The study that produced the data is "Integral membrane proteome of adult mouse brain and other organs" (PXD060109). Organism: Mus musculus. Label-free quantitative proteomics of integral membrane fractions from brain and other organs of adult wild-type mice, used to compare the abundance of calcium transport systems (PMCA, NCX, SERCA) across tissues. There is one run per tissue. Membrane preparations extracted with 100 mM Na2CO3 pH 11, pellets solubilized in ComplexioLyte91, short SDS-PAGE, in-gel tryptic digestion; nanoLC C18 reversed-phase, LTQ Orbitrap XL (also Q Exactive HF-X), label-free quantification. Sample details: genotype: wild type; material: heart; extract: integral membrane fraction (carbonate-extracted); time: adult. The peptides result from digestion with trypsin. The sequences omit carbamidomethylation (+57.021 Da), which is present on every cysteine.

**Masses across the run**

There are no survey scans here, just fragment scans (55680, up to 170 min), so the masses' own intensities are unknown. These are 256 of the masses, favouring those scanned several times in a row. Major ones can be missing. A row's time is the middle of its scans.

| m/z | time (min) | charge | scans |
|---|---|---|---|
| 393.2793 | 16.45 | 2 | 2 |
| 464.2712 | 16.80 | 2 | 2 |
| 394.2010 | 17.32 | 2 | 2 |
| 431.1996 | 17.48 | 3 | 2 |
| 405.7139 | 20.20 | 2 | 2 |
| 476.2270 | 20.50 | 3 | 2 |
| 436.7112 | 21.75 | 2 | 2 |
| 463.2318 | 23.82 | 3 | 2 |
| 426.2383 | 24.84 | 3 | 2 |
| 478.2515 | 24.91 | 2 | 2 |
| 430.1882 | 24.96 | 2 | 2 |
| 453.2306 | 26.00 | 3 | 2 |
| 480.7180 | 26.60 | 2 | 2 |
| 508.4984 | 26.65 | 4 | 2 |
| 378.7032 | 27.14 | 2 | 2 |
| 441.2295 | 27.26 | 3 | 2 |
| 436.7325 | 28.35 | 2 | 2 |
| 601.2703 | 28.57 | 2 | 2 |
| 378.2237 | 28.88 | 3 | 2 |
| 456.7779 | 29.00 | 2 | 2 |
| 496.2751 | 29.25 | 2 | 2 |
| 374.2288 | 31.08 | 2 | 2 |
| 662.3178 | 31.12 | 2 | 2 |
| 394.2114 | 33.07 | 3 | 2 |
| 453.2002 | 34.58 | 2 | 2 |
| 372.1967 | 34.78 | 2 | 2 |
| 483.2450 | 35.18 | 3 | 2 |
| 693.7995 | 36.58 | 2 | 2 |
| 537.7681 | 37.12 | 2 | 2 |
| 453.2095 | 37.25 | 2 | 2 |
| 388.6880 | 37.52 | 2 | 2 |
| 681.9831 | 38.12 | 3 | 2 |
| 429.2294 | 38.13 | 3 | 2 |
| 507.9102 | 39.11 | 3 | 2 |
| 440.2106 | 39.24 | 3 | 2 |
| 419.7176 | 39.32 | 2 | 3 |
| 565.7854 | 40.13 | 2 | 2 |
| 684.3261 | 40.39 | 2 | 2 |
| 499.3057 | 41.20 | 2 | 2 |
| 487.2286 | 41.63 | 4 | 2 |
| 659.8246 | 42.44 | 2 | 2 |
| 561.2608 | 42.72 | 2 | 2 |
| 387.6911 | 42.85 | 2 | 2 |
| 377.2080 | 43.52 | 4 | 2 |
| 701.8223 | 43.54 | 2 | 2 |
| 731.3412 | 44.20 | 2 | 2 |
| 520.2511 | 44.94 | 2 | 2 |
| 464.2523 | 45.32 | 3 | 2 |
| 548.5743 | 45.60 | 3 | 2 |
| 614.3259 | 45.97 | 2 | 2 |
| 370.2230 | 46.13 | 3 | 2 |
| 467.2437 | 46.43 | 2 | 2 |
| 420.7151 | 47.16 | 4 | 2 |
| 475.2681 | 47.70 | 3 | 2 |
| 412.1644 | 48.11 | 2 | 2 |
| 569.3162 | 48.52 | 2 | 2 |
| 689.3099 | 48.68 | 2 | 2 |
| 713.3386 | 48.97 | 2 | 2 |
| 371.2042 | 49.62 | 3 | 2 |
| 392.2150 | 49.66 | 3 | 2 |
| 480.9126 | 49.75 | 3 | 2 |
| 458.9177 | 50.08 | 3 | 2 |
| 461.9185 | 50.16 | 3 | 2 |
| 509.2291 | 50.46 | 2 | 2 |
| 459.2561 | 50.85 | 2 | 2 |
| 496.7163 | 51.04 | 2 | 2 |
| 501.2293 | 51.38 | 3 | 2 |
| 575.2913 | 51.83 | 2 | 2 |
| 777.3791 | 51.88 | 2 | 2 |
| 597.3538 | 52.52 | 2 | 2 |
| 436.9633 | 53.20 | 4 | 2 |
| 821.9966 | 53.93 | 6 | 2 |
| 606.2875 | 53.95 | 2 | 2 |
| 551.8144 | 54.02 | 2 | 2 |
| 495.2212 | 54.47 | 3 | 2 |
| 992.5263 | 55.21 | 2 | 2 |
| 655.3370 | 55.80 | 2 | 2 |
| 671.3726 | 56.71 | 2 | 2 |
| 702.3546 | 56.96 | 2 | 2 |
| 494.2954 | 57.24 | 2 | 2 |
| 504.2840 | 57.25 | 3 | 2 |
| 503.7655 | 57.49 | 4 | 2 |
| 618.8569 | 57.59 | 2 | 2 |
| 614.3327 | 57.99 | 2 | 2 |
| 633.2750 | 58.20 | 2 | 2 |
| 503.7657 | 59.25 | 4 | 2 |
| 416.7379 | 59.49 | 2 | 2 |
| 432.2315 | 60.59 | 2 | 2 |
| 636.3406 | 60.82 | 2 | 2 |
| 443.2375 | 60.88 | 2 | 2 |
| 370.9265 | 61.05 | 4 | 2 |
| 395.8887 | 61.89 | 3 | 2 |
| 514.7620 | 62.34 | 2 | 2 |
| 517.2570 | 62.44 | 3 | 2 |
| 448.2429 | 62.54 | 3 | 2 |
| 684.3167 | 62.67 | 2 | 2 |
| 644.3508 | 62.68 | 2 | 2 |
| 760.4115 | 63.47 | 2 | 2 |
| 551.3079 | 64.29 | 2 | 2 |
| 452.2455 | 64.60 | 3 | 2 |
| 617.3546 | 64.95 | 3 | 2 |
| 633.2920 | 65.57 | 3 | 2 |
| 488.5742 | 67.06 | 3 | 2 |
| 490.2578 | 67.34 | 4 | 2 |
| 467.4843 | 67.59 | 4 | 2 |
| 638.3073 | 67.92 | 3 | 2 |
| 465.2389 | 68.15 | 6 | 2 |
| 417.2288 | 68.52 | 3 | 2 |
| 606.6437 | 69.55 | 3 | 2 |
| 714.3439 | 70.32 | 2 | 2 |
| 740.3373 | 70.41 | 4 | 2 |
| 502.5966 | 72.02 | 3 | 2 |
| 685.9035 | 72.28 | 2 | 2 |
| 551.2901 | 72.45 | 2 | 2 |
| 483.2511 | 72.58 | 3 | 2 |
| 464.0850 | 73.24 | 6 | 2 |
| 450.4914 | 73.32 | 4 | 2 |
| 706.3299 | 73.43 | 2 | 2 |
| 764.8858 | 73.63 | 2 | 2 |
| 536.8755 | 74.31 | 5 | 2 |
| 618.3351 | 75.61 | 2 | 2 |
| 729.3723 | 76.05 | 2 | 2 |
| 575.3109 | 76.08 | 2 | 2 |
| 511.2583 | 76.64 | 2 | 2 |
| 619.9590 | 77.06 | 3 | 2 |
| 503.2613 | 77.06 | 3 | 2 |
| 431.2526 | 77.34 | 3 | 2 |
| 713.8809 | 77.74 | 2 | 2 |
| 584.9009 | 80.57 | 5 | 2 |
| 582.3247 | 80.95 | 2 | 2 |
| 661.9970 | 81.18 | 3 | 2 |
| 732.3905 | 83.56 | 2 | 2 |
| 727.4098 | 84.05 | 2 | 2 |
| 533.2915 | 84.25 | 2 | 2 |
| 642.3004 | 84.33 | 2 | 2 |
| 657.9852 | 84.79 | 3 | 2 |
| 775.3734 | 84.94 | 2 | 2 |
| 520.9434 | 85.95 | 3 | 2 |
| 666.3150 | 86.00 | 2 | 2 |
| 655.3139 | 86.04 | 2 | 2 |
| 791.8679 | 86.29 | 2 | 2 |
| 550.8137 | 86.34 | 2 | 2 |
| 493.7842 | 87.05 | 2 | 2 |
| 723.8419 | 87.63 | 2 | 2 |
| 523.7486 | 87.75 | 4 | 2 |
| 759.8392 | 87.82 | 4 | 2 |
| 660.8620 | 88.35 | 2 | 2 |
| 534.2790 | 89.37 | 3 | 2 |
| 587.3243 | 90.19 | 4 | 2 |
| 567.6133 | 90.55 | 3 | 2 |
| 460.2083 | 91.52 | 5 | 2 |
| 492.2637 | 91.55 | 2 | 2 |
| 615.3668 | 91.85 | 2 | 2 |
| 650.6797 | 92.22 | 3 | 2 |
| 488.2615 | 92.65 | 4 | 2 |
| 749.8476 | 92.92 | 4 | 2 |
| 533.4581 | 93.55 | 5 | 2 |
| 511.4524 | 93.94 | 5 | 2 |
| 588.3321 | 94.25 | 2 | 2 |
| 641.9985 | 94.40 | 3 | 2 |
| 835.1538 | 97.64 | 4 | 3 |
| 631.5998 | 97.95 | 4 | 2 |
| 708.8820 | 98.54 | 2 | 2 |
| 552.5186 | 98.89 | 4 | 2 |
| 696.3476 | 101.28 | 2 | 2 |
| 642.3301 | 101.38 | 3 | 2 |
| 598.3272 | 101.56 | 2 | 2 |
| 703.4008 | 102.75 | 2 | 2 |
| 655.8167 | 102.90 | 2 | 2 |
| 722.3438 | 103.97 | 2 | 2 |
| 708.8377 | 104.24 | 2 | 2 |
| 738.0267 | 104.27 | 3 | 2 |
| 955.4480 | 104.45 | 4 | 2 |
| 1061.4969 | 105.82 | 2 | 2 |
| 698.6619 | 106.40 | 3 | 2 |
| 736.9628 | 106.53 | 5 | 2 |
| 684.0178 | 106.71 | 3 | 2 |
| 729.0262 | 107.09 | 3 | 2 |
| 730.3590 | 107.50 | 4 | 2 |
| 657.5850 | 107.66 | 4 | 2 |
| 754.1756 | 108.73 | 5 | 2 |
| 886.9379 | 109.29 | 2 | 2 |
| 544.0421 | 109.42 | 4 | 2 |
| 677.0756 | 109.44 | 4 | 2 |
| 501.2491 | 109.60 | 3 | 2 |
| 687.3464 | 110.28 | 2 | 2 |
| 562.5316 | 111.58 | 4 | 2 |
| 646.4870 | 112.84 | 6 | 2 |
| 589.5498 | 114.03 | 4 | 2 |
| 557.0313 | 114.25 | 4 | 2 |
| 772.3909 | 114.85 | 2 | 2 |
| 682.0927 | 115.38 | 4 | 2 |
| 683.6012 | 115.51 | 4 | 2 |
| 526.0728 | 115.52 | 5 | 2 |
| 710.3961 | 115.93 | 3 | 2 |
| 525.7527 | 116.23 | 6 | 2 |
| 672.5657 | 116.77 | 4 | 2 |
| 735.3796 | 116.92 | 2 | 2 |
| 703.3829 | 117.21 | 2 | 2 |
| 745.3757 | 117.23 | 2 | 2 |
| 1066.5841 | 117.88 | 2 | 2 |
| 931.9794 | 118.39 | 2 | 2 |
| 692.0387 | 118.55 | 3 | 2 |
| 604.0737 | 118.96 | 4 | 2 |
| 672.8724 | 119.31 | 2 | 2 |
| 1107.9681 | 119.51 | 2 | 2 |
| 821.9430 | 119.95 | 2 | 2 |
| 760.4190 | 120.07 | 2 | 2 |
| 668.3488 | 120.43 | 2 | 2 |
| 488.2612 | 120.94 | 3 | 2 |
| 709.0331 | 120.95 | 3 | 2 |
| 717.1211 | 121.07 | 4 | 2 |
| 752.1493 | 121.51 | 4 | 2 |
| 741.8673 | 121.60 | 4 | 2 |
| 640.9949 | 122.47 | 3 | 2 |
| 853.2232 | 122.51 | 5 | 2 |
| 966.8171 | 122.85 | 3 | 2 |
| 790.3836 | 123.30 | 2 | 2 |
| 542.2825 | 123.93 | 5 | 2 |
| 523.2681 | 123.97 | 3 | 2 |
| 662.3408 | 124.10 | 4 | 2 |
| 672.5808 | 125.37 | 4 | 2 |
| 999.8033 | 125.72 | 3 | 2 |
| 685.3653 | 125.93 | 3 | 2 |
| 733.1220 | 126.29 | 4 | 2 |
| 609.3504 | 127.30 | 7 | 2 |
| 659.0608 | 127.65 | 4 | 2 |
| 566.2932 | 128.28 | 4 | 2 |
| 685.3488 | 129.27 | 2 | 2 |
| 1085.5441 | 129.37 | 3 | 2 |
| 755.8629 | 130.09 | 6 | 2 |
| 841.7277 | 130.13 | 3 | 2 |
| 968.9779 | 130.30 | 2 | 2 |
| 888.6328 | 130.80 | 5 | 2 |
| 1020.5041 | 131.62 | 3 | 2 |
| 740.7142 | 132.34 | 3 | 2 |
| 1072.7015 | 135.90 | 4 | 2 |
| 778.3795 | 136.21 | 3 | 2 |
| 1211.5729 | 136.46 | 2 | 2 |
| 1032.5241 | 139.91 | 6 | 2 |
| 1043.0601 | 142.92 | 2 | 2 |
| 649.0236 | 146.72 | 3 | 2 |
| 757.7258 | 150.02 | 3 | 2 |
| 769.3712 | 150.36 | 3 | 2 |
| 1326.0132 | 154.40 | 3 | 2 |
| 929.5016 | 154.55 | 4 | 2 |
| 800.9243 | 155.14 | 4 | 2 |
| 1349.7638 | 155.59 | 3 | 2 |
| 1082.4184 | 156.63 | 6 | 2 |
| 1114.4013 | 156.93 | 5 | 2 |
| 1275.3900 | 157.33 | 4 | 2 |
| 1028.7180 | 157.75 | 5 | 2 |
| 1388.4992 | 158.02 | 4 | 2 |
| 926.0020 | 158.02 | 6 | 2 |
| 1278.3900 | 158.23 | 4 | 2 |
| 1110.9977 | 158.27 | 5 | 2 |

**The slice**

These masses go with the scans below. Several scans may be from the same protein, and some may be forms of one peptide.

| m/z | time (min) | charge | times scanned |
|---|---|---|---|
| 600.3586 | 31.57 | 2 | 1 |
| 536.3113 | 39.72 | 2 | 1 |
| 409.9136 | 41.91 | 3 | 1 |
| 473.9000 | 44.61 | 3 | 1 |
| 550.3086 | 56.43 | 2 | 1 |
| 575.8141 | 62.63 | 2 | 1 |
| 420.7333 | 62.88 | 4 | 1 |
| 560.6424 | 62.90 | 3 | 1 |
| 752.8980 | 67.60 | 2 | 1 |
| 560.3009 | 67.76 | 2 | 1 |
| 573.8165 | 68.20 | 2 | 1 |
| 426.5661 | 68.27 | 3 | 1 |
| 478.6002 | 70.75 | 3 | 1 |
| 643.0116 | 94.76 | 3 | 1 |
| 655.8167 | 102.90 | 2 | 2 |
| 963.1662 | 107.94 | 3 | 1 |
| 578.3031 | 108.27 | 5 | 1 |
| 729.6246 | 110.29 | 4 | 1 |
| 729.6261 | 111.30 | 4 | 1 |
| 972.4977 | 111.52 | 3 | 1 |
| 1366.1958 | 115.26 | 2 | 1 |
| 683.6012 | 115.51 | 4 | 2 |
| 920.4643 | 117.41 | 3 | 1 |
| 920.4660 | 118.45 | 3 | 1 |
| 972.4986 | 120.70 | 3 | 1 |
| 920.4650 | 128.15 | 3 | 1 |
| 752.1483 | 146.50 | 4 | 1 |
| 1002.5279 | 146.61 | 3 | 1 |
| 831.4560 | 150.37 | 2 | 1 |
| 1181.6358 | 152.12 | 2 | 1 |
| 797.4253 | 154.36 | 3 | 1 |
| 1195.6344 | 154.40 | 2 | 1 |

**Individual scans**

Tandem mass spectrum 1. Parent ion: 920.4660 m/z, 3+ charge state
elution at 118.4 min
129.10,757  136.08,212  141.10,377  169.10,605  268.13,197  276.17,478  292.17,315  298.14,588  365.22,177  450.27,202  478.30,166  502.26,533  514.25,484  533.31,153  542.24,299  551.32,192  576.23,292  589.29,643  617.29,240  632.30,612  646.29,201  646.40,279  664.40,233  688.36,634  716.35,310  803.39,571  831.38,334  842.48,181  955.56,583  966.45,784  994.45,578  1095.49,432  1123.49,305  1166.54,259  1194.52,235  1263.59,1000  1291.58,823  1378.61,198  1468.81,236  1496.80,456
Leading candidate: YKPAPLATLPS[+27.9949]TLDPAEYDVSPETR - toss-up, 55%; or YKPAPLATLPST[+27.9949]LDPAEYDVSPETR - long shot, 30%
Fragment annotation for the leading candidate:
imm(Y) 136.08
int PA-CO 141.10
int PA 169.10
y2 276.17
b2 292.17
int PAE 298.14
int PAPLA 450.27
y4 502.26
int PS[+27.9949]TLD 542.24
int PAPLAT 551.32
int PAEYD 576.23
y5 589.29
y11++ 632.30
y6 688.36
y7 803.39
b8 842.48
b9 955.56
y8 966.45
y9 1095.49
y10 1166.54
y11 1263.59
y12 1378.61
a14 1468.81
b14 1496.80

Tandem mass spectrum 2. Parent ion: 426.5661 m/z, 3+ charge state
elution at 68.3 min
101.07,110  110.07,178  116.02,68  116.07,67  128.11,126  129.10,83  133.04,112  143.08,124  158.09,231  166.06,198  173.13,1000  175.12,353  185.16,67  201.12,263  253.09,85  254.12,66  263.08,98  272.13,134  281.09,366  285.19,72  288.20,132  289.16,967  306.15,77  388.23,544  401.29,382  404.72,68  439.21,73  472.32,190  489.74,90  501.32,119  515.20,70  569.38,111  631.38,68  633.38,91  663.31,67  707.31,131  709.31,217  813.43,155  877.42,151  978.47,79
Leading candidate: [+27.9949]-VSHIEDPALIR - long shot, 35%; or VS[+27.9949]HIEDPALIR - long shot, 25%
Fragment annotation for the leading candidate:
imm(H) 110.07
y1-NH3 158.09
y1 175.12
y5++ 285.19
y2 288.20
y3 401.29
y4 472.32
y5 569.38
b6 709.31

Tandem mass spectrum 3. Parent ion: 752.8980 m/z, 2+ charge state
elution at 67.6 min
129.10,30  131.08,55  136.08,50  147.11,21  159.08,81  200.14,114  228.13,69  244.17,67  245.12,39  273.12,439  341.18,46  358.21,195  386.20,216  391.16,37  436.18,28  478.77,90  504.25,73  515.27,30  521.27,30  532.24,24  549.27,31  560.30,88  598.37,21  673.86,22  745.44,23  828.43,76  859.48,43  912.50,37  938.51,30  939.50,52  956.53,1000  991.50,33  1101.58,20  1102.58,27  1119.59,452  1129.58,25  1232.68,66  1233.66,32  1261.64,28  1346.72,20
Leading candidate: SANIYPNFRPTPK - near certain, 99%
Fragment annotation:
y1-H2O 129.10
a2 131.08
imm(Y) 136.08
y1 147.11
b2 159.08
int NI-CO 200.14
int NI 228.13
y2 244.17
a3 245.12
b3 273.12
a4 358.21
b4 386.20
y8++ 478.77
int PNFR 515.27
a5 521.27
b5-NH3 532.24
b5 549.27
y9++ 560.30
y5 598.37
y11++ 673.86
y6 745.44
y7 859.48
y8-H2O 938.51
y8-NH3 939.50
y8 956.53
y9-H2O 1101.58
y9-H2O 13C 1102.58
y9 1119.59
y10 1232.68
b11 1261.64
y11 1346.72

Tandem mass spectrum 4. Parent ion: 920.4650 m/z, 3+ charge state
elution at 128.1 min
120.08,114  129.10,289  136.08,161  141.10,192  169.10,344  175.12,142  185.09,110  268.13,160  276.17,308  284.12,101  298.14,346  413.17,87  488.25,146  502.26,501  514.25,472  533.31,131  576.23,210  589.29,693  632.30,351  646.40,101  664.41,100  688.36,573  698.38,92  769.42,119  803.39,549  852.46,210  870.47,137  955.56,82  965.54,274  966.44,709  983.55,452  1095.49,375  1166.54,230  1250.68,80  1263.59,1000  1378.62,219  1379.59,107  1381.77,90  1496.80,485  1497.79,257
Leading candidate: [+27.9949]-YKPAPLATLPSTLDPAEYDVSPETR - likely, 65%
Fragment annotation:
imm(Y) 136.08
int PA-CO 141.10
int PA 169.10
y1 175.12
int PS 185.09
y2 276.17
int DPA 284.12
int PAE 298.14
int DPAE 413.17
b4 488.25
y4 502.26
int PSTLD 514.25
int PAEYD 576.23
y5 589.29
y11++ 632.30
y6 688.36
b6 698.38
b7 769.42
y7 803.39
b8-H2O 852.46
b8 870.47
a9 955.56
b9-H2O 965.54
y8 966.44
b9 983.55
y9 1095.49
y10 1166.54
b12-H2O 1250.68
y11 1263.59
y12 1378.62
b13 1381.77
b14 1496.80

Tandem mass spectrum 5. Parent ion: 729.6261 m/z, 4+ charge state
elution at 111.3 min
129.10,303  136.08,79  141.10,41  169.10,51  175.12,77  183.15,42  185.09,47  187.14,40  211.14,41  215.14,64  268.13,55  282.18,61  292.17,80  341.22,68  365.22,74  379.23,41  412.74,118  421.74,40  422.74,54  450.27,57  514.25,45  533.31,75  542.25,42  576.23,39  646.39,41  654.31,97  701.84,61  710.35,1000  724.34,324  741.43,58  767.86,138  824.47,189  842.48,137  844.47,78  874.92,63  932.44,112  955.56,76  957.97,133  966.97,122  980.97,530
Leading candidate: YKPAPLATLPS[+27.9949]TLDPAEYDVSPETRR - long shot, 35%
Fragment annotation:
imm(Y) 136.08
int PA-CO 141.10
int PA 169.10
y1 175.12
int PL-CO 183.15
int SP 185.09
int TL-CO 187.14
int PL 211.14
int TL 215.14
int APL 282.18
b2 292.17
int PAPL 379.23
b8-H2O++ 412.74
b8++ 421.74
y7++ 422.74
int PAPLA 450.27
int PS[+27.9949]TLD 542.25
y17+++ 654.31
y12++ 710.35
b7 741.43
y13++ 767.86
b8-H2O 824.47
b8 842.48
y7 844.47
y15++ 874.92
y16++ 932.44
b9 955.56
y17++ 980.97

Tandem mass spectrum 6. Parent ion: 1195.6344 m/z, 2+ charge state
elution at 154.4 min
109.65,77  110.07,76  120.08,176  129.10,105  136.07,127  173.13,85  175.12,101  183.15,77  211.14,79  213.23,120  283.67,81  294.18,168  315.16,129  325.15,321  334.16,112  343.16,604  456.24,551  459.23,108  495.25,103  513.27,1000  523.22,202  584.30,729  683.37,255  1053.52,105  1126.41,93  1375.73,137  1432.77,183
Leading candidate: [+27.9949]-NSLLGAVAGFGPLIFWYYVFK - toss-up, 40%
Fragment annotation:
imm(F) 120.08
y1-H2O 129.10
imm(Y) 136.07
int PL-CO 183.15
int PL 211.14
y2 294.18
a3 315.16
b3-H2O 325.15
int FW 334.16
b3 343.16
b4 456.24
b5-H2O 495.25
b5 513.27
b6 584.30
b7 683.37
y10 1375.73
y11 1432.77

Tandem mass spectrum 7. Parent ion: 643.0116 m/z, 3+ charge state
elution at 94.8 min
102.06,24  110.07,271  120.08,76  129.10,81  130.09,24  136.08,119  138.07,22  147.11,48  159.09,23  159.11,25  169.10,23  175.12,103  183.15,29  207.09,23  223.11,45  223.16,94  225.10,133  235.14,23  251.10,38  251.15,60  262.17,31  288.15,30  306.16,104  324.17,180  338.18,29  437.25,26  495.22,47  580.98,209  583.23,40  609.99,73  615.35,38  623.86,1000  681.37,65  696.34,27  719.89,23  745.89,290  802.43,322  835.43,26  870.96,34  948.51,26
Leading candidate: VSHIEDPALIRWTYAR - very likely, 90%
Fragment annotation:
imm(E) 102.06
imm(H) 110.07
imm(Y) 136.08
imm(W) 159.09
a2 159.11
b2-H2O 169.10
y1 175.12
int SH-H2O 207.09
int HI-CO 223.16
int SH 225.10
int HI 251.15
b3-H2O 306.16
b3 324.17
int SHI 338.18
b4 437.25
int HIED 495.22
y14+++ 580.98
y15+++ 609.99
y10-NH3++ 615.35
y10++ 623.86
y11++ 681.37
y5 696.34
y12++ 745.89
y13++ 802.43
y6-NH3 835.43
y14++ 870.96
y7-NH3 948.51

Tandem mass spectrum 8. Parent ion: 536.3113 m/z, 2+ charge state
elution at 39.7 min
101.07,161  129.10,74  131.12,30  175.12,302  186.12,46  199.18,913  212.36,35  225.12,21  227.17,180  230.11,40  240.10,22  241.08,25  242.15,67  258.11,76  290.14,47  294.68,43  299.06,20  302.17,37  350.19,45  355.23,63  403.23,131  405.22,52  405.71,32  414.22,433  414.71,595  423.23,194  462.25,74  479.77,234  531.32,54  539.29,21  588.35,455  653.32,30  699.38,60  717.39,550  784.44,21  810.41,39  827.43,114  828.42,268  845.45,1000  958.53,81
Leading candidate: LIQEGKLDR - near certain, 99%
Fragment annotation:
imm(Q) 101.07
y1 175.12
int GK 186.12
a2 199.18
b2 227.17
int QE-CO 230.11
int QE-H2O 240.10
int IQ 242.15
int QE 258.11
y2 290.14
y5++ 294.68
y6-H2O++ 350.19
b3 355.23
y3 403.23
y7-H2O++ 414.22
y7-NH3++ 414.71
y7++ 423.23
y8++ 479.77
y4 531.32
y5 588.35
y6-H2O 699.38
y6 717.39
y7-H2O 827.43
y7-NH3 828.42
y7 845.45
y8 958.53

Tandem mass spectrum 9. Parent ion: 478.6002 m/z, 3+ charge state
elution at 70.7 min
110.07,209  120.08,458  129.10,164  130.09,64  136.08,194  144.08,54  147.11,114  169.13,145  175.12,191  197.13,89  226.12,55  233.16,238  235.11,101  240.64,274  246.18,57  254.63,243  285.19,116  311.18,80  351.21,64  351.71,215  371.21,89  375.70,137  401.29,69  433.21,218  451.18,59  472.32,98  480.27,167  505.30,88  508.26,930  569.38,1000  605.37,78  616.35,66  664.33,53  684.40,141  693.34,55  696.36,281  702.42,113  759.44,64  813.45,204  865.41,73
Leading candidate: [+27.9949]-RVSHIEDPALIR - toss-up, 55%; or RVS[+27.9949]HIEDPALIR - long shot, 30%
Fragment annotation for the leading candidate:
imm(H) 110.07
y1 175.12
b4++ 254.63
y5++ 285.19
b5++ 311.18
b3 371.21
b6++ 375.70
y3 401.29
b7++ 433.21
y4 472.32
a4 480.27
b4 508.26
y5 569.38
y11-H2O++ 616.35
y6 684.40
y7 813.45
b7 865.41

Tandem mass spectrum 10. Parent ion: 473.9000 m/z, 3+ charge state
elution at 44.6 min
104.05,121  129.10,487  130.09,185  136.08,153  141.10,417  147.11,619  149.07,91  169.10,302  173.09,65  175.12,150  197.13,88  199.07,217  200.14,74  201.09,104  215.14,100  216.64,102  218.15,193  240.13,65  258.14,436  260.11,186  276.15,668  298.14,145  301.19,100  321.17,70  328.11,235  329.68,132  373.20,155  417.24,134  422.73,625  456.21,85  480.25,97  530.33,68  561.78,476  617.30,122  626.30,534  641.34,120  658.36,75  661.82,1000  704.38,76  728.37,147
Leading candidate: PAEYDVSPETRR - near certain, 99%
Fragment annotation:
imm(Y) 136.08
a2 141.10
b2 169.10
int AE-CO 173.09
y1 175.12
int AE 201.09
y3++ 216.64
b3 298.14
y5-NH3++ 321.17
y5++ 329.68
y6++ 373.20
y7++ 422.73
y8++ 480.25
y9++ 561.78
y10-H2O++ 617.30
y10++ 626.30
y5-NH3 641.34
y5 658.36
y11++ 661.82
y6-NH3 728.37

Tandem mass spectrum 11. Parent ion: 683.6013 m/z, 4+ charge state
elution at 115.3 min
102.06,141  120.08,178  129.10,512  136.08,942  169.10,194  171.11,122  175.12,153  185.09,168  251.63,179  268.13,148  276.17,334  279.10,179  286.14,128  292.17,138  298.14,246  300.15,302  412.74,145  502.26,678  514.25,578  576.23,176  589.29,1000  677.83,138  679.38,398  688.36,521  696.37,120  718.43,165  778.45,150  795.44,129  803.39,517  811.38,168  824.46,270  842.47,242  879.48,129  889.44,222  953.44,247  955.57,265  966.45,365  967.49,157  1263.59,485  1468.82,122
Leading candidate: YKPAPLATLPSTLDPAEYDVSPETR - very likely, 90%
Fragment annotation:
imm(E) 102.06
imm(Y) 136.08
int PA 169.10
y1 175.12
int PS 185.09
y4++ 251.63
int PST-H2O 268.13
y2 276.17
int YD 279.10
int PST 286.14
b2 292.17
int PAE 298.14
b8-H2O++ 412.74
y4 502.26
int PSTLD 514.25
y5 589.29
y6 688.36
y7 803.39
b8-H2O 824.46
b8 842.47
b9 955.57
y8 966.45
y11 1263.59
b14 1468.82

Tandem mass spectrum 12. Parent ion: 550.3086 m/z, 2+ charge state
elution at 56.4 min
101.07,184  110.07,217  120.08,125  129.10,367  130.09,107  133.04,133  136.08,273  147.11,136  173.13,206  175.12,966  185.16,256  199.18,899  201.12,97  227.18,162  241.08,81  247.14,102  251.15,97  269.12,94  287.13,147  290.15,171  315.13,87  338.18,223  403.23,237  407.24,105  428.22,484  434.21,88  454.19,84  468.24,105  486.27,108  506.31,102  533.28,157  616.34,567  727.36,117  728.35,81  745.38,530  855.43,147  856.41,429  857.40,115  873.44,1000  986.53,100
Against scan 8, the neutral mass is about 27.99 Da heavier. Shared peaks include scan 8's b2, y1, y2 and y3. Shifted by that mass: scan 8's y5 to 616.34, y6 to 745.38, y7 to 873.44, y8 to 986.53.
Leading candidate: LIQEGK[+27.9949]LDR - very likely, 90%
Fragment annotation:
imm(Q) 101.07
y1 175.12
a2 199.18
b2 227.18
y2 290.15
int QEG 315.13
y3 403.23
y7-H2O++ 428.22
y5 616.34
y6 745.38
y7-H2O 855.43
y7-NH3 856.41
y7 873.44
y8 986.53

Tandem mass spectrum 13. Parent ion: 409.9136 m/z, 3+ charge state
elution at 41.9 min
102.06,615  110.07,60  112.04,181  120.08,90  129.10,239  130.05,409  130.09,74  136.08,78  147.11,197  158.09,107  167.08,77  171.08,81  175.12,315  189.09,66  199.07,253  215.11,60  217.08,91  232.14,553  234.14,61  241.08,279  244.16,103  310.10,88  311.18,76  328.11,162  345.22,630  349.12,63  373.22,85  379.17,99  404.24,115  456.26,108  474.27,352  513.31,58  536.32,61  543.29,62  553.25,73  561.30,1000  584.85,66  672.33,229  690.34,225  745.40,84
Leading candidate: RAQVERLSIR - toss-up, 60%
Fragment annotation:
imm(E) 102.06
y1-NH3 158.09
y1 175.12
precursor-NH3+++ 404.24
y9++ 536.32

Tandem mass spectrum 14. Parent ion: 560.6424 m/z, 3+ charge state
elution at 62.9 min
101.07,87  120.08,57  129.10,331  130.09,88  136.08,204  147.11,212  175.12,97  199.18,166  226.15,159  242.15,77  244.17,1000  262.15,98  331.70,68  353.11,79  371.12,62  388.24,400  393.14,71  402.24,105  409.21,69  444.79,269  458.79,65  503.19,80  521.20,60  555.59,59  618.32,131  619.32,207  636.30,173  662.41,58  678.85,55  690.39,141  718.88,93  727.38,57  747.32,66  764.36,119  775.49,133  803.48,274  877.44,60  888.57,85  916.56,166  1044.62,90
Leading candidate: LKREYLLQYNDPK - near certain, 99%
Fragment annotation:
imm(Q) 101.07
y1-H2O 129.10
y1-NH3 130.09
imm(Y) 136.08
y1 147.11
y2-H2O 226.15
int LQ 242.15
y2 244.17
int YND 393.14
b6++ 402.24
b7++ 458.79
int QYND 521.20
y5 636.30
b5 690.39
b11++ 718.88
y6 764.36
a6 775.49
b6 803.48
y7 877.44
a7 888.57
b7 916.56
b8 1044.62

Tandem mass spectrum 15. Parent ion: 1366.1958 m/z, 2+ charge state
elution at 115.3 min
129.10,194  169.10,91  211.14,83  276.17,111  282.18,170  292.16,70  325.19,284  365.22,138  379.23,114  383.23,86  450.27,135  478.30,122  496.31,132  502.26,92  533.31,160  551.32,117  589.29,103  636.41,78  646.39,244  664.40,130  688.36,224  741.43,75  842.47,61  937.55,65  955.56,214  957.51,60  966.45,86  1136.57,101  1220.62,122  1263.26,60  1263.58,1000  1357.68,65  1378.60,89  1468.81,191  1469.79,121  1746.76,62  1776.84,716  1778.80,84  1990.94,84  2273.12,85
Same neutral mass as scan 11, at another charge and at about the same time. Shared peaks include that scan's b9, b14, y2, y4, y5, y6, y8 and y11.
Leading candidate: YKPAPLATLPSTLDPAEYDVSPETR - near certain, 99%
Fragment annotation:
int PA 169.10
int PL 211.14
y2 276.17
int APL 282.18
b2 292.16
int PAPL 379.23
int PLAT 383.23
int PAPLA 450.27
int PLATL 496.31
y4 502.26
int PAPLAT 551.32
y5 589.29
y6 688.36
b7 741.43
b8 842.47
b9-H2O 937.55
b9 955.56
y8 966.45
y21++ 1136.57
y23++ 1220.62
y11 1263.58
precursor-NH3++ 1357.68
y12 1378.60
b14 1468.81
y16 1776.84
y18 1990.94

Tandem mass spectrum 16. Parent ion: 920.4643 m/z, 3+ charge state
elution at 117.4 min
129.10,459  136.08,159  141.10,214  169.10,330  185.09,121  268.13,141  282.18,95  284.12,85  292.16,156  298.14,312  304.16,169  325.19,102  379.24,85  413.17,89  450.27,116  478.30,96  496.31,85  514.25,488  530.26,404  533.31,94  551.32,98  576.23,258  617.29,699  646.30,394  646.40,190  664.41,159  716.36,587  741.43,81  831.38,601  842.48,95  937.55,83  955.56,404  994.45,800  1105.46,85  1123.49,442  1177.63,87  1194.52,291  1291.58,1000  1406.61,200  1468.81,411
Against scan 15, the neutral mass is about 27.99 Da heavier. Shared peaks include that scan's b2, b7, b8, b9 and b14. Moved by the same mass: that scan's y2 to 304.16, y4 to 530.26, y5 to 617.29, y6 to 716.36, y8 to 994.45.
Leading candidate: YKPAPLATLPSTLDPAEYDVSPET[+27.9949]R - very likely, 85%
Fragment annotation:
imm(Y) 136.08
int PA-CO 141.10
int PA 169.10
int PS 185.09
int APL 282.18
int DPA 284.12
b2 292.16
int PAE 298.14
y2 304.16
int PAPL 379.24
int DPAE 413.17
int PAPLA 450.27
int PLATL 496.31
int PSTLD 514.25
y4 530.26
int PAPLAT 551.32
int PAEYD 576.23
y5 617.29
y11++ 646.30
y6 716.36
b7 741.43
y7 831.38
b8 842.48
b9-H2O 937.55
b9 955.56
y8 994.45
y9 1123.49
y10 1194.52
y11 1291.58
y12 1406.61
b14 1468.81

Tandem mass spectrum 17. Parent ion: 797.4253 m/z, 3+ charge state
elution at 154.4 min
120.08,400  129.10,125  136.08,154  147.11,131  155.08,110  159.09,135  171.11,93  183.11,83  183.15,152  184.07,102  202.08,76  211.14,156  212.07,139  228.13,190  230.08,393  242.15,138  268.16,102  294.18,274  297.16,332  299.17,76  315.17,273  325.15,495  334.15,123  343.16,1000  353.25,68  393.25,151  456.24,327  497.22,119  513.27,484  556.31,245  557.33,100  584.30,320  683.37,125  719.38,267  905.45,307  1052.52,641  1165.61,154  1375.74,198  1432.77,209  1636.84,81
Leading candidate: [+27.9949]-NSLLGAVAGFGPLIFWYYVFK - very likely, 85%
Fragment annotation:
imm(F) 120.08
y1-H2O 129.10
imm(Y) 136.08
y1 147.11
int GP 155.08
imm(W) 159.09
int LG 171.11
int PL-CO 183.15
a2 202.08
int PL 211.14
b2-H2O 212.07
int GAV 228.13
b2 230.08
int LGA 242.15
int GPL 268.16
y2 294.18
int GAVA 299.17
a3 315.17
b3-H2O 325.15
int FW 334.15
b3 343.16
y3 393.25
b4 456.24
int FWY 497.22
b5 513.27
y4 556.31
b6 584.30
b7 683.37
y5 719.38
y6 905.45
y7 1052.52
y8 1165.61
y10 1375.74
y11 1432.77
y13 1636.84

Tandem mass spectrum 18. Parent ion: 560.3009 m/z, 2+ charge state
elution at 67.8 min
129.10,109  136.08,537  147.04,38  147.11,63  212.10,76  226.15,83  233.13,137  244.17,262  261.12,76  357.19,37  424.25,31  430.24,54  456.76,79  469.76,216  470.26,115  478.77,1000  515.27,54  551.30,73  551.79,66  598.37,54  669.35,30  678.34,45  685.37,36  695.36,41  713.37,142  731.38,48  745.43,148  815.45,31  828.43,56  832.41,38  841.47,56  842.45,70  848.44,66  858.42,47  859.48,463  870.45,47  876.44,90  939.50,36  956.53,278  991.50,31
Compared with scan 3, the neutral mass is about 385.19 Da lighter. The peaks in common include that scan's y1, y2, y5, y6, y7, y8 and y8++. Moved by the same mass: scan 3's b11 to 876.44 (b7 here).
Leading candidate: YPNFRPTPK - near certain, 99%
Fragment annotation:
y1-H2O 129.10
imm(Y) 136.08
y1 147.11
int PN 212.10
y2-H2O 226.15
a2 233.13
y2 244.17
b2 261.12
y4-H2O 424.25
y7++ 430.24
y8-H2O++ 469.76
y8-NH3++ 470.26
y8++ 478.77
int PNFR 515.27
precursor-H2O++ 551.30
precursor-NH3++ 551.79
y5 598.37
b5 678.34
int PNFRPT 713.37
y6 745.43
y7-H2O 841.47
y7-NH3 842.45
a7 848.44
b7-H2O 858.42
y7 859.48
b7 876.44
y8-NH3 939.50
y8 956.53

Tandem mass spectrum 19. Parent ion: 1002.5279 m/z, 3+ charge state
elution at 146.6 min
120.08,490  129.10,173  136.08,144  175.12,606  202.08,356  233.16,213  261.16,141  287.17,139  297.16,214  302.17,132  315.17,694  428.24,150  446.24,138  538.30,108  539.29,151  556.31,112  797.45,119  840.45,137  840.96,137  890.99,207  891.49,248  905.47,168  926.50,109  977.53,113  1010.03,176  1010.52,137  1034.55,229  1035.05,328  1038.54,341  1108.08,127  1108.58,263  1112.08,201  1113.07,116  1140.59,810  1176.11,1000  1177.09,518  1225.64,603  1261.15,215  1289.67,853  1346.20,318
Leading candidate: NSLLGAVAGFGPLIFWYYVFKTDRDR - very likely, 90%
Fragment annotation:
imm(F) 120.08
imm(Y) 136.08
y1 175.12
b2 202.08
int IF-CO 233.16
int IF 261.16
a3 287.17
b3-H2O 297.16
b3 315.17
y3-H2O 428.24
y3 446.24
b6-H2O 538.30
b6-NH3 539.29
b6 556.31
y15++ 1010.03
y16++ 1038.54
y17++ 1112.08
y18++ 1140.59
y19++ 1176.11
y20++ 1225.64
y21++ 1261.15
y22++ 1289.67
y23++ 1346.20

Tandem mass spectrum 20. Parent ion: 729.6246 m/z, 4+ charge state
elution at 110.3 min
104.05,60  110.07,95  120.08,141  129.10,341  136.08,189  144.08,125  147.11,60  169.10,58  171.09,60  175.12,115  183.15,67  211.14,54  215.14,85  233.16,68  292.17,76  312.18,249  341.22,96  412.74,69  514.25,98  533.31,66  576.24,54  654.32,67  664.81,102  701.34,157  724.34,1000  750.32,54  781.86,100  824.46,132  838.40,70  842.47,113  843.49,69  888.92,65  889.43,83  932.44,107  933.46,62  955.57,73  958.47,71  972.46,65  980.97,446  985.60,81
Leading candidate: YKPAPLATLPSTLDPAEYDVS[+27.9949]PETRR - long shot, 25%; or YKPAPLATLPSTLDPAEYDVSPET[+27.9949]RR - long shot, 15%
Fragment annotation for the leading candidate:
imm(Y) 136.08
int PA 169.10
y1 175.12
int PL-CO 183.15
int PL 211.14
int TL 215.14
b2 292.17
b8-H2O++ 412.74
int PSTLD 514.25
y17+++ 654.32
y12++ 724.34
y13++ 781.86
b8-H2O 824.46
y14++ 838.40
b8 842.47
y15++ 888.92
y15++ 13C 889.43
y16++ 932.44
b9 955.57
y17-NH3++ 972.46
y17++ 980.97

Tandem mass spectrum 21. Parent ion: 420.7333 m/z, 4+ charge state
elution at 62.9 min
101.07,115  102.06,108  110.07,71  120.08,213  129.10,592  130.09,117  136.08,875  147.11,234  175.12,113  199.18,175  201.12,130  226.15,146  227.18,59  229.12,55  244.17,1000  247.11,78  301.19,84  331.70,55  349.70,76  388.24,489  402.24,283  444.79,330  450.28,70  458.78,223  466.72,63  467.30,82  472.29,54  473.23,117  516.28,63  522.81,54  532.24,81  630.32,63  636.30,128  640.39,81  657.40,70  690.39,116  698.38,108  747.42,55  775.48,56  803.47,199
The same neutral mass as scan 14, at another charge and at about the same time. Shared peaks include scan 14's b5, b6, b6++, b7++, y1, y2 and y5.
Leading candidate: LKREYLLQYNDPK - near certain, 99%
Fragment annotation:
imm(Q) 101.07
imm(E) 102.06
y1-H2O 129.10
y1-NH3 130.09
imm(Y) 136.08
y1 147.11
int LL-CO 199.18
y2-H2O 226.15
int LL 227.18
y2 244.17
b6++ 402.24
b7++ 458.78
y4 473.23
b8++ 522.81
y5 636.30
b5 690.39
a6 775.48
b6 803.47

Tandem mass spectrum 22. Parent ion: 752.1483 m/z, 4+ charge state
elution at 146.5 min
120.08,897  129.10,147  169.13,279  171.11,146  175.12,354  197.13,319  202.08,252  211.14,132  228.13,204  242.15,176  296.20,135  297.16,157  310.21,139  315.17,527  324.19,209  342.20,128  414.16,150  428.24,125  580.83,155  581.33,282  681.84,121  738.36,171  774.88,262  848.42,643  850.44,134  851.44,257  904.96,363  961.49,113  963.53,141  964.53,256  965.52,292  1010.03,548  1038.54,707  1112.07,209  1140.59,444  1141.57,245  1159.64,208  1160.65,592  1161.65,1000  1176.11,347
Same neutral mass as scan 19, in a different charge state and at about the same time. The peaks in common include scan 19's b2, b3, y1, y15++, y16++, y17++, y18++ and y19++.
Leading candidate: NSLLGAVAGFGPLIFWYYVFKTDRDR - near certain, 99%
Fragment annotation:
imm(F) 120.08
int LG 171.11
y1 175.12
b2 202.08
int PL 211.14
int GAV 228.13
int LGA 242.15
b3-H2O 297.16
b3 315.17
y10++ 681.84
y11++ 774.88
y12++ 848.42
y13++ 904.96
y14++ 961.49
y15++ 1010.03
y16++ 1038.54
y17++ 1112.07
y18++ 1140.59
y19++ 1176.11

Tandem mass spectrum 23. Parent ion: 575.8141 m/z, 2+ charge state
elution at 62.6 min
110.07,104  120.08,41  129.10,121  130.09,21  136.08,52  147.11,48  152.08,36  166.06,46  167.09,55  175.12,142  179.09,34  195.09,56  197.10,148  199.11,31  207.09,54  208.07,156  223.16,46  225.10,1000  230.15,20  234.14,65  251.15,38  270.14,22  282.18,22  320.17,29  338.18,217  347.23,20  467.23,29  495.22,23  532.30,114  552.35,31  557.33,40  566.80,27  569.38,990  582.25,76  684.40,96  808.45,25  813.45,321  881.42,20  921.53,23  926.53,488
Leading candidate: SHIEDPALIR - near certain, 99%
Fragment annotation:
imm(H) 110.07
y1 175.12
a2 197.10
b2-H2O 207.09
int HI-CO 223.16
b2 225.10
int HI 251.15
int PAL 282.18
b3-H2O 320.17
b3 338.18
b4 467.23
int HIED 495.22
y9++ 532.30
y5-NH3 552.35
y5 569.38
b5 582.25
y6 684.40
y7 813.45
y8 926.53

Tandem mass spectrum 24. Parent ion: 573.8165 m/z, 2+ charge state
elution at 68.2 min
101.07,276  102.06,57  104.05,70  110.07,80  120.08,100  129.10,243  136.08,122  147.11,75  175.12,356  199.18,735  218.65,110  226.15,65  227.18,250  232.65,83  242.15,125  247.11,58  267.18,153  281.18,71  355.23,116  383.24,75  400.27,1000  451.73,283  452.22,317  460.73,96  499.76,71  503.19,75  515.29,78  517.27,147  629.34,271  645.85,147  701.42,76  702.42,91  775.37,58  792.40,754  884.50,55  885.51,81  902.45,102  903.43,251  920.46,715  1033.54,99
Leading candidate: LLQYNDPKR - near certain, 99%
Fragment annotation:
imm(Q) 101.07
imm(Y) 136.08
y1 175.12
a2 199.18
int PK 226.15
b2 227.18
int LQ 242.15
b3 355.23
y3-NH3 383.24
y3 400.27
y7-H2O++ 451.73
y7-NH3++ 452.22
y7++ 460.73
y4 515.29
y8++ 517.27
y5 629.34
y6-NH3 775.37
y6 792.40
y7-H2O 902.45
y7-NH3 903.43
y7 920.46
y8 1033.54

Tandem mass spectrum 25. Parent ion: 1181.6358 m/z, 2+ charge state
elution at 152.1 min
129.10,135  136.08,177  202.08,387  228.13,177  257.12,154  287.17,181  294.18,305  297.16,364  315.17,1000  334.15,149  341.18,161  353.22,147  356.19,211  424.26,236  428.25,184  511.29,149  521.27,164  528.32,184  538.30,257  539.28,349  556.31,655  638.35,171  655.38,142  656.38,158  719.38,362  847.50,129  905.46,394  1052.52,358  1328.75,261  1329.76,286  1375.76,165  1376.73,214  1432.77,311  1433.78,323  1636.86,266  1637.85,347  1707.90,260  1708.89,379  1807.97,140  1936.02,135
Compared with scan 17, the neutral mass is about 28.00 Da lighter. Shared peaks include that scan's y2, y5, y6, y7, y10, y11 and y13. Shifted by that mass: that scan's b2 to 202.08, b3 to 315.17, b4 to 428.25, b6 to 556.31, b7 to 655.38.
Leading candidate: NSLLGAVAGFGPLIFWYYVFK - near certain, 99%
Fragment annotation:
y1-H2O 129.10
imm(Y) 136.08
b2 202.08
int GAV 228.13
a3 287.17
y2 294.18
b3-H2O 297.16
b3 315.17
int FW 334.15
b4 428.25
a6 528.32
b6-H2O 538.30
b6-NH3 539.28
b6 556.31
b7-NH3 638.35
b7 655.38
y5 719.38
y6 905.46
y7 1052.52
y10 1375.76
y11 1432.77
y11 13C 1433.78
y13 1636.86
y14 1707.90
y14 13C 1708.89

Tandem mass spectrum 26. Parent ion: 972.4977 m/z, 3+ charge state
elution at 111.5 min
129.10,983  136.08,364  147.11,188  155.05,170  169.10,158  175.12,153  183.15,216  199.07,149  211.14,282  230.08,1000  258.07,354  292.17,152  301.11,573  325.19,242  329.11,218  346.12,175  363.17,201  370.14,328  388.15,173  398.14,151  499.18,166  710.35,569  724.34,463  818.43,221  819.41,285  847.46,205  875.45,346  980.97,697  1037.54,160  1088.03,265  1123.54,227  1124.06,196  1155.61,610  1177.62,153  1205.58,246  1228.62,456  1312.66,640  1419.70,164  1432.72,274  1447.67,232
Leading candidate: YKPAPLATLPSTLDPAEYDVS[+27.9949]PETRR - long shot, 10%; or YKPAPLATLPS[+27.9949]TLDPAEYDVSPETRR - long shot, 10%; or YKPAPLATLPSTLDPAEYDVSPET[+27.9949]RR - long shot, 5%; or YKPAPLATLPST[+27.9949]LDPAEYDVSPETRR - long shot, 5%
Fragment annotation for the leading candidate:
imm(Y) 136.08
y1 175.12
b2 292.17
y12++ 724.34
y17++ 980.97
y19++ 1088.03
y20++ 1123.54
y22++ 1228.62
y24++ 1312.66
y12 1447.67

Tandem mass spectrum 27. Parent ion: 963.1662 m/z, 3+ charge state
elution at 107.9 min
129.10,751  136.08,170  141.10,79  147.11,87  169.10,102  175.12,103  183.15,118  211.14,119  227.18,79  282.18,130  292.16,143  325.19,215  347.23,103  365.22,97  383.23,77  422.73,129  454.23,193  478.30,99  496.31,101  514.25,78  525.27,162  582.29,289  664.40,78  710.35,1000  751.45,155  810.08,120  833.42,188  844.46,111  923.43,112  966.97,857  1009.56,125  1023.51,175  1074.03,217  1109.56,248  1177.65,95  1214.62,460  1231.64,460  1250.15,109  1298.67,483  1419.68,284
Compared with scan 15, this peptide measures about 156.10 Da heavier. Shared peaks include that scan's b2. Shifted by that mass, divided by the ion's charge: scan 15's y6 to 844.46 (y7 here), y11 to 1419.68 (y12 here), y21++ to 1214.62 (y22++ here), y23++ to 1298.67 (y24++ here).
Leading candidate: YKPAPLATLPSTLDPAEYDVSPETRR - very likely, 90%
Fragment annotation:
imm(Y) 136.08
int PA-CO 141.10
int PA 169.10
y1 175.12
int PL-CO 183.15
int PL 211.14
int APL 282.18
b2 292.16
int PLAT 383.23
y7++ 422.73
int PLATL 496.31
int PSTLD 514.25
y12++ 710.35
y7 844.46
y17++ 966.97
y18++ 1023.51
y19++ 1074.03
y20++ 1109.56
y22++ 1214.62
y23++ 1250.15
y24++ 1298.67
y12 1419.68

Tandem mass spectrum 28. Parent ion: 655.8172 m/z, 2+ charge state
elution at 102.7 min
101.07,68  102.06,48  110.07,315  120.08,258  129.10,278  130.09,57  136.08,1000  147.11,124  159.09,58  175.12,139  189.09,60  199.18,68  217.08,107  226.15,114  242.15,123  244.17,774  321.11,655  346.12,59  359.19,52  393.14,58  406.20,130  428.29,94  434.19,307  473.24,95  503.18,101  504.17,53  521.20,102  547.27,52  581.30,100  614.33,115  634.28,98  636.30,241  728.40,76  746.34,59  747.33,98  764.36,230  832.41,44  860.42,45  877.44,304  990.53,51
Relative to scan 21, the neutral mass is about 369.28 Da lighter. The peaks in common include scan 21's y1, y2, y4 and y5. Shifted by that mass: scan 21's b5 to 321.11 (b2 here), b6 to 434.19 (b3 here).
Leading candidate: [+27.9949]-EYLLQYNDPK - very likely, 90%
Fragment annotation:
imm(Q) 101.07
imm(E) 102.06
y1-H2O 129.10
y1-NH3 130.09
imm(Y) 136.08
y1 147.11
y2-H2O 226.15
int LQ 242.15
y2 244.17
b2 321.11
y3 359.19
int YND 393.14
a3 406.20
b3 434.19
y4 473.24
int QYND 521.20
b4 547.27
y5 636.30
y6-H2O 746.34
y6-NH3 747.33
y6 764.36
y7-NH3 860.42
y7 877.44
y8 990.53

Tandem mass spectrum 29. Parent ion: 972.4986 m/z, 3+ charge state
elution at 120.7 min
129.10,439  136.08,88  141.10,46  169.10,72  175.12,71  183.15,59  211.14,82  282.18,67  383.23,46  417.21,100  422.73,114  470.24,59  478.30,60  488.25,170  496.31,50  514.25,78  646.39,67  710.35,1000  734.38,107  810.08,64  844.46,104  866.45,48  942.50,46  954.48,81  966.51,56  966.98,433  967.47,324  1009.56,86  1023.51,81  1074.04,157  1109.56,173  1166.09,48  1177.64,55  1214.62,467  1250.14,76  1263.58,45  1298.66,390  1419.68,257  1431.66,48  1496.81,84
Leading candidate: [+27.9949]-YKPAPLATLPSTLDPAEYDVSPETRR - long shot, 35%
Fragment annotation:
imm(Y) 136.08
int PA-CO 141.10
int PA 169.10
y1 175.12
int PL-CO 183.15
int PL 211.14
int APL 282.18
int PLAT 383.23
b3 417.21
y7++ 422.73
b4-H2O 470.24
b4 488.25
int PLATL 496.31
int PSTLD 514.25
y12++ 710.35
y7 844.46
precursor-H2O+++ 966.51
y17++ 966.98
y18++ 1023.51
y19++ 1074.04
y20++ 1109.56
y21++ 1166.09
y22++ 1214.62
y23++ 1250.14
y24++ 1298.66
y12 1419.68
b14 1496.81

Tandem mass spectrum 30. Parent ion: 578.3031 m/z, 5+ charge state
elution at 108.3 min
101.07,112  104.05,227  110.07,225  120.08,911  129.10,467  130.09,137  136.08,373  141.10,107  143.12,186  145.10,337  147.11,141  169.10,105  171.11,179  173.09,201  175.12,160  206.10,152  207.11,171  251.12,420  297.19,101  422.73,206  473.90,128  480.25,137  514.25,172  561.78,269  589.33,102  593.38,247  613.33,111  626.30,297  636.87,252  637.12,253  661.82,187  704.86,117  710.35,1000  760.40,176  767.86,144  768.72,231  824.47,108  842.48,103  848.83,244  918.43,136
Same neutral mass as scan 27, in a different charge state and at about the same time. Shared peaks include scan 27's y1, y7++ and y12++.
Leading candidate: YKPAPLATLPSTLDPAEYDVSPETRR - very likely, 90%
Fragment annotation:
imm(Y) 136.08
y1 175.12
int KPA 297.19
y7++ 422.73
y12+++ 473.90
y8++ 480.25
int PSTLD 514.25
y9++ 561.78
y10++ 626.30
y11++ 661.82
y12++ 710.35
y13++ 767.86
b8-H2O 824.47
b8 842.48
y16++ 918.43

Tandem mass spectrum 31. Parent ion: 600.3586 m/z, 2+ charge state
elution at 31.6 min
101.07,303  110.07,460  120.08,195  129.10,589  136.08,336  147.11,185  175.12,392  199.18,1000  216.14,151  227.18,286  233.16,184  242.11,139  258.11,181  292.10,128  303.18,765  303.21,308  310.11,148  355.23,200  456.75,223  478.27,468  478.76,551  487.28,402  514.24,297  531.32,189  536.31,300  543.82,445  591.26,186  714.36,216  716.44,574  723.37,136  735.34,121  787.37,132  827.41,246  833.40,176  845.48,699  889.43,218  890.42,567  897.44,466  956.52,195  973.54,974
Compared with scan 8, the neutral mass is about 128.09 Da heavier. The peaks in common include scan 8's b2 and b3. Shifted by that mass: that scan's y1 to 303.21 (y2 here), y3 to 531.32 (y4 here), y5 to 716.44 (y6 here), y6 to 845.48 (y7 here), y7 to 973.54 (y8 here).
Leading candidate: LIQEGKLDRK - near certain, 99%
Fragment annotation:
imm(Q) 101.07
y1-H2O 129.10
y1 147.11
a2 199.18
b2 227.18
int QE 258.11
y2 303.21
b3 355.23
y8-H2O++ 478.27
y8-NH3++ 478.76
y8++ 487.28
y4 531.32
y9++ 543.82
y6 716.44
y7 845.48
y8-NH3 956.52
y8 973.54

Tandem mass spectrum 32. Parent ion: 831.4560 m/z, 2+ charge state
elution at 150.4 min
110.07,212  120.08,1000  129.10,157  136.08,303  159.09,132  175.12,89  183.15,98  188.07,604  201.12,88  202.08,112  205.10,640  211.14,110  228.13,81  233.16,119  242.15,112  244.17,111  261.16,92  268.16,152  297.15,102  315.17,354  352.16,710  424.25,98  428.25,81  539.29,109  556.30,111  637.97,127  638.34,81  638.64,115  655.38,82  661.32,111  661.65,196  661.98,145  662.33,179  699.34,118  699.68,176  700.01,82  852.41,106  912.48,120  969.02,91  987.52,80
Relative to scan 25, this peptide measures about 700.36 Da lighter. Recurring here: scan 25's b2, b3, b4, b6 and b7. Shifted by that mass: scan 25's y6 to 205.10 (y1 here), y7 to 352.16 (y2 here).
Leading candidate: NSLLGAVAGFGPLIFW - near certain, 99%
Fragment annotation:
imm(F) 120.08
imm(W) 159.09
int PL-CO 183.15
int SL 201.12
b2 202.08
y1 205.10
int PL 211.14
int GAV 228.13
int IF-CO 233.16
int LGA 242.15
int IF 261.16
int GPL 268.16
b3-H2O 297.15
b3 315.17
y2 352.16
b4 428.25
b6-NH3 539.29
b6 556.30
b7-NH3 638.34
b7 655.38
b10-H2O 912.48
b11 987.52

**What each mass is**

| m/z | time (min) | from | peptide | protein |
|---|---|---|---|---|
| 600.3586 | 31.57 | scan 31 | LIQEGKLDRK | Ndufb4 |
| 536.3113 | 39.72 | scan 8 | LIQEGKLDR | Ndufb4 |
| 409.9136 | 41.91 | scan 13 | RAQVERLSIR (uncertain) | Ndufb4, if the peptide is right |
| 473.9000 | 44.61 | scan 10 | PAEYDVSPETRR | Ndufb4 |
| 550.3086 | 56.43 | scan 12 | LIQEGK[+27.9949]LDR | Ndufb4 |
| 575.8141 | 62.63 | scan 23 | SHIEDPALIR | Ndufb4 |
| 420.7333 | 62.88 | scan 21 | LKREYLLQYNDPK | Ndufb4 |
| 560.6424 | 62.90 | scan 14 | LKREYLLQYNDPK | Ndufb4 |
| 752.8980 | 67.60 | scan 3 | SANIYPNFRPTPK | Ndufb4 |
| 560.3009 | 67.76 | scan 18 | YPNFRPTPK | Ndufb4 |
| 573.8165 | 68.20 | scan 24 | LLQYNDPKR | Ndufb4 |
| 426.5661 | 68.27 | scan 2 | [+27.9949]-VSHIEDPALIR (only a guess) | Ndufb4, if the peptide is right |
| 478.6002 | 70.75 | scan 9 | [+27.9949]-RVSHIEDPALIR (site uncertain) | Ndufb4 |
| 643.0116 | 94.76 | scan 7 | VSHIEDPALIRWTYAR | Ndufb4 |
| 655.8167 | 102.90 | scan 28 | [+27.9949]-EYLLQYNDPK | Ndufb4 |
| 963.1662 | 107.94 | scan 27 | YKPAPLATLPSTLDPAEYDVSPETRR | Ndufb4 |
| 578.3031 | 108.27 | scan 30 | YKPAPLATLPSTLDPAEYDVSPETRR | Ndufb4 |
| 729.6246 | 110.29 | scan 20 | YKPAPLATLPSTLDPAEYDVS[+27.9949]PETRR (only a guess) | Ndufb4, if the peptide is right |
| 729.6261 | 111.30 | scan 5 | YKPAPLATLPS[+27.9949]TLDPAEYDVSPETRR (only a guess) | Ndufb4, if the peptide is right |
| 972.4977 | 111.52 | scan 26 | YKPAPLATLPSTLDPAEYDVS[+27.9949]PETRR (only a guess) | Ndufb4, if the peptide is right |
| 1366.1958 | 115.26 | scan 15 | YKPAPLATLPSTLDPAEYDVSPETR | Ndufb4 |
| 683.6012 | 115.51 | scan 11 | YKPAPLATLPSTLDPAEYDVSPETR | Ndufb4 |
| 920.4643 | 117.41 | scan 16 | YKPAPLATLPSTLDPAEYDVSPET[+27.9949]R | Ndufb4 |
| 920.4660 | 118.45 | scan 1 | YKPAPLATLPS[+27.9949]TLDPAEYDVSPETR (site uncertain) | Ndufb4 |
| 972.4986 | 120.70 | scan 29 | [+27.9949]-YKPAPLATLPSTLDPAEYDVSPETRR (only a guess) | Ndufb4, if the peptide is right |
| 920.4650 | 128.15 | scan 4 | [+27.9949]-YKPAPLATLPSTLDPAEYDVSPETR (uncertain) | Ndufb4, if the peptide is right |
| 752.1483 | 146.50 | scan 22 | NSLLGAVAGFGPLIFWYYVFKTDRDR | Ndufb4 |
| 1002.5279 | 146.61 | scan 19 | NSLLGAVAGFGPLIFWYYVFKTDRDR | Ndufb4 |
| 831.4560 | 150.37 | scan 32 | NSLLGAVAGFGPLIFW | Ndufb4 |
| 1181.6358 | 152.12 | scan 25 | NSLLGAVAGFGPLIFWYYVFK | Ndufb4 |
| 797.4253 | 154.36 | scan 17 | [+27.9949]-NSLLGAVAGFGPLIFWYYVFK | Ndufb4 |
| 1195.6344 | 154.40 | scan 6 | [+27.9949]-NSLLGAVAGFGPLIFWYYVFK (only a guess) | Ndufb4, if the peptide is right |

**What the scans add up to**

- Scans 1, 3, 7, 8, 9, 10, 11, 12, 14, 15, 16, 17, 18, 19, 21, 22, 23, 24, 25, 27, 28, 30, 31 and 32: 16 peptides of NADH dehydrogenase [ubiquinone] 1 beta subcomplex subunit 4 (Ndufb4, Q9CQC7). These scans cover residues 6-31, 43-111 and 115-124 of its 129 residues. Scans 2, 4, 5, 6, 13, 20, 26 and 29 may belong here too.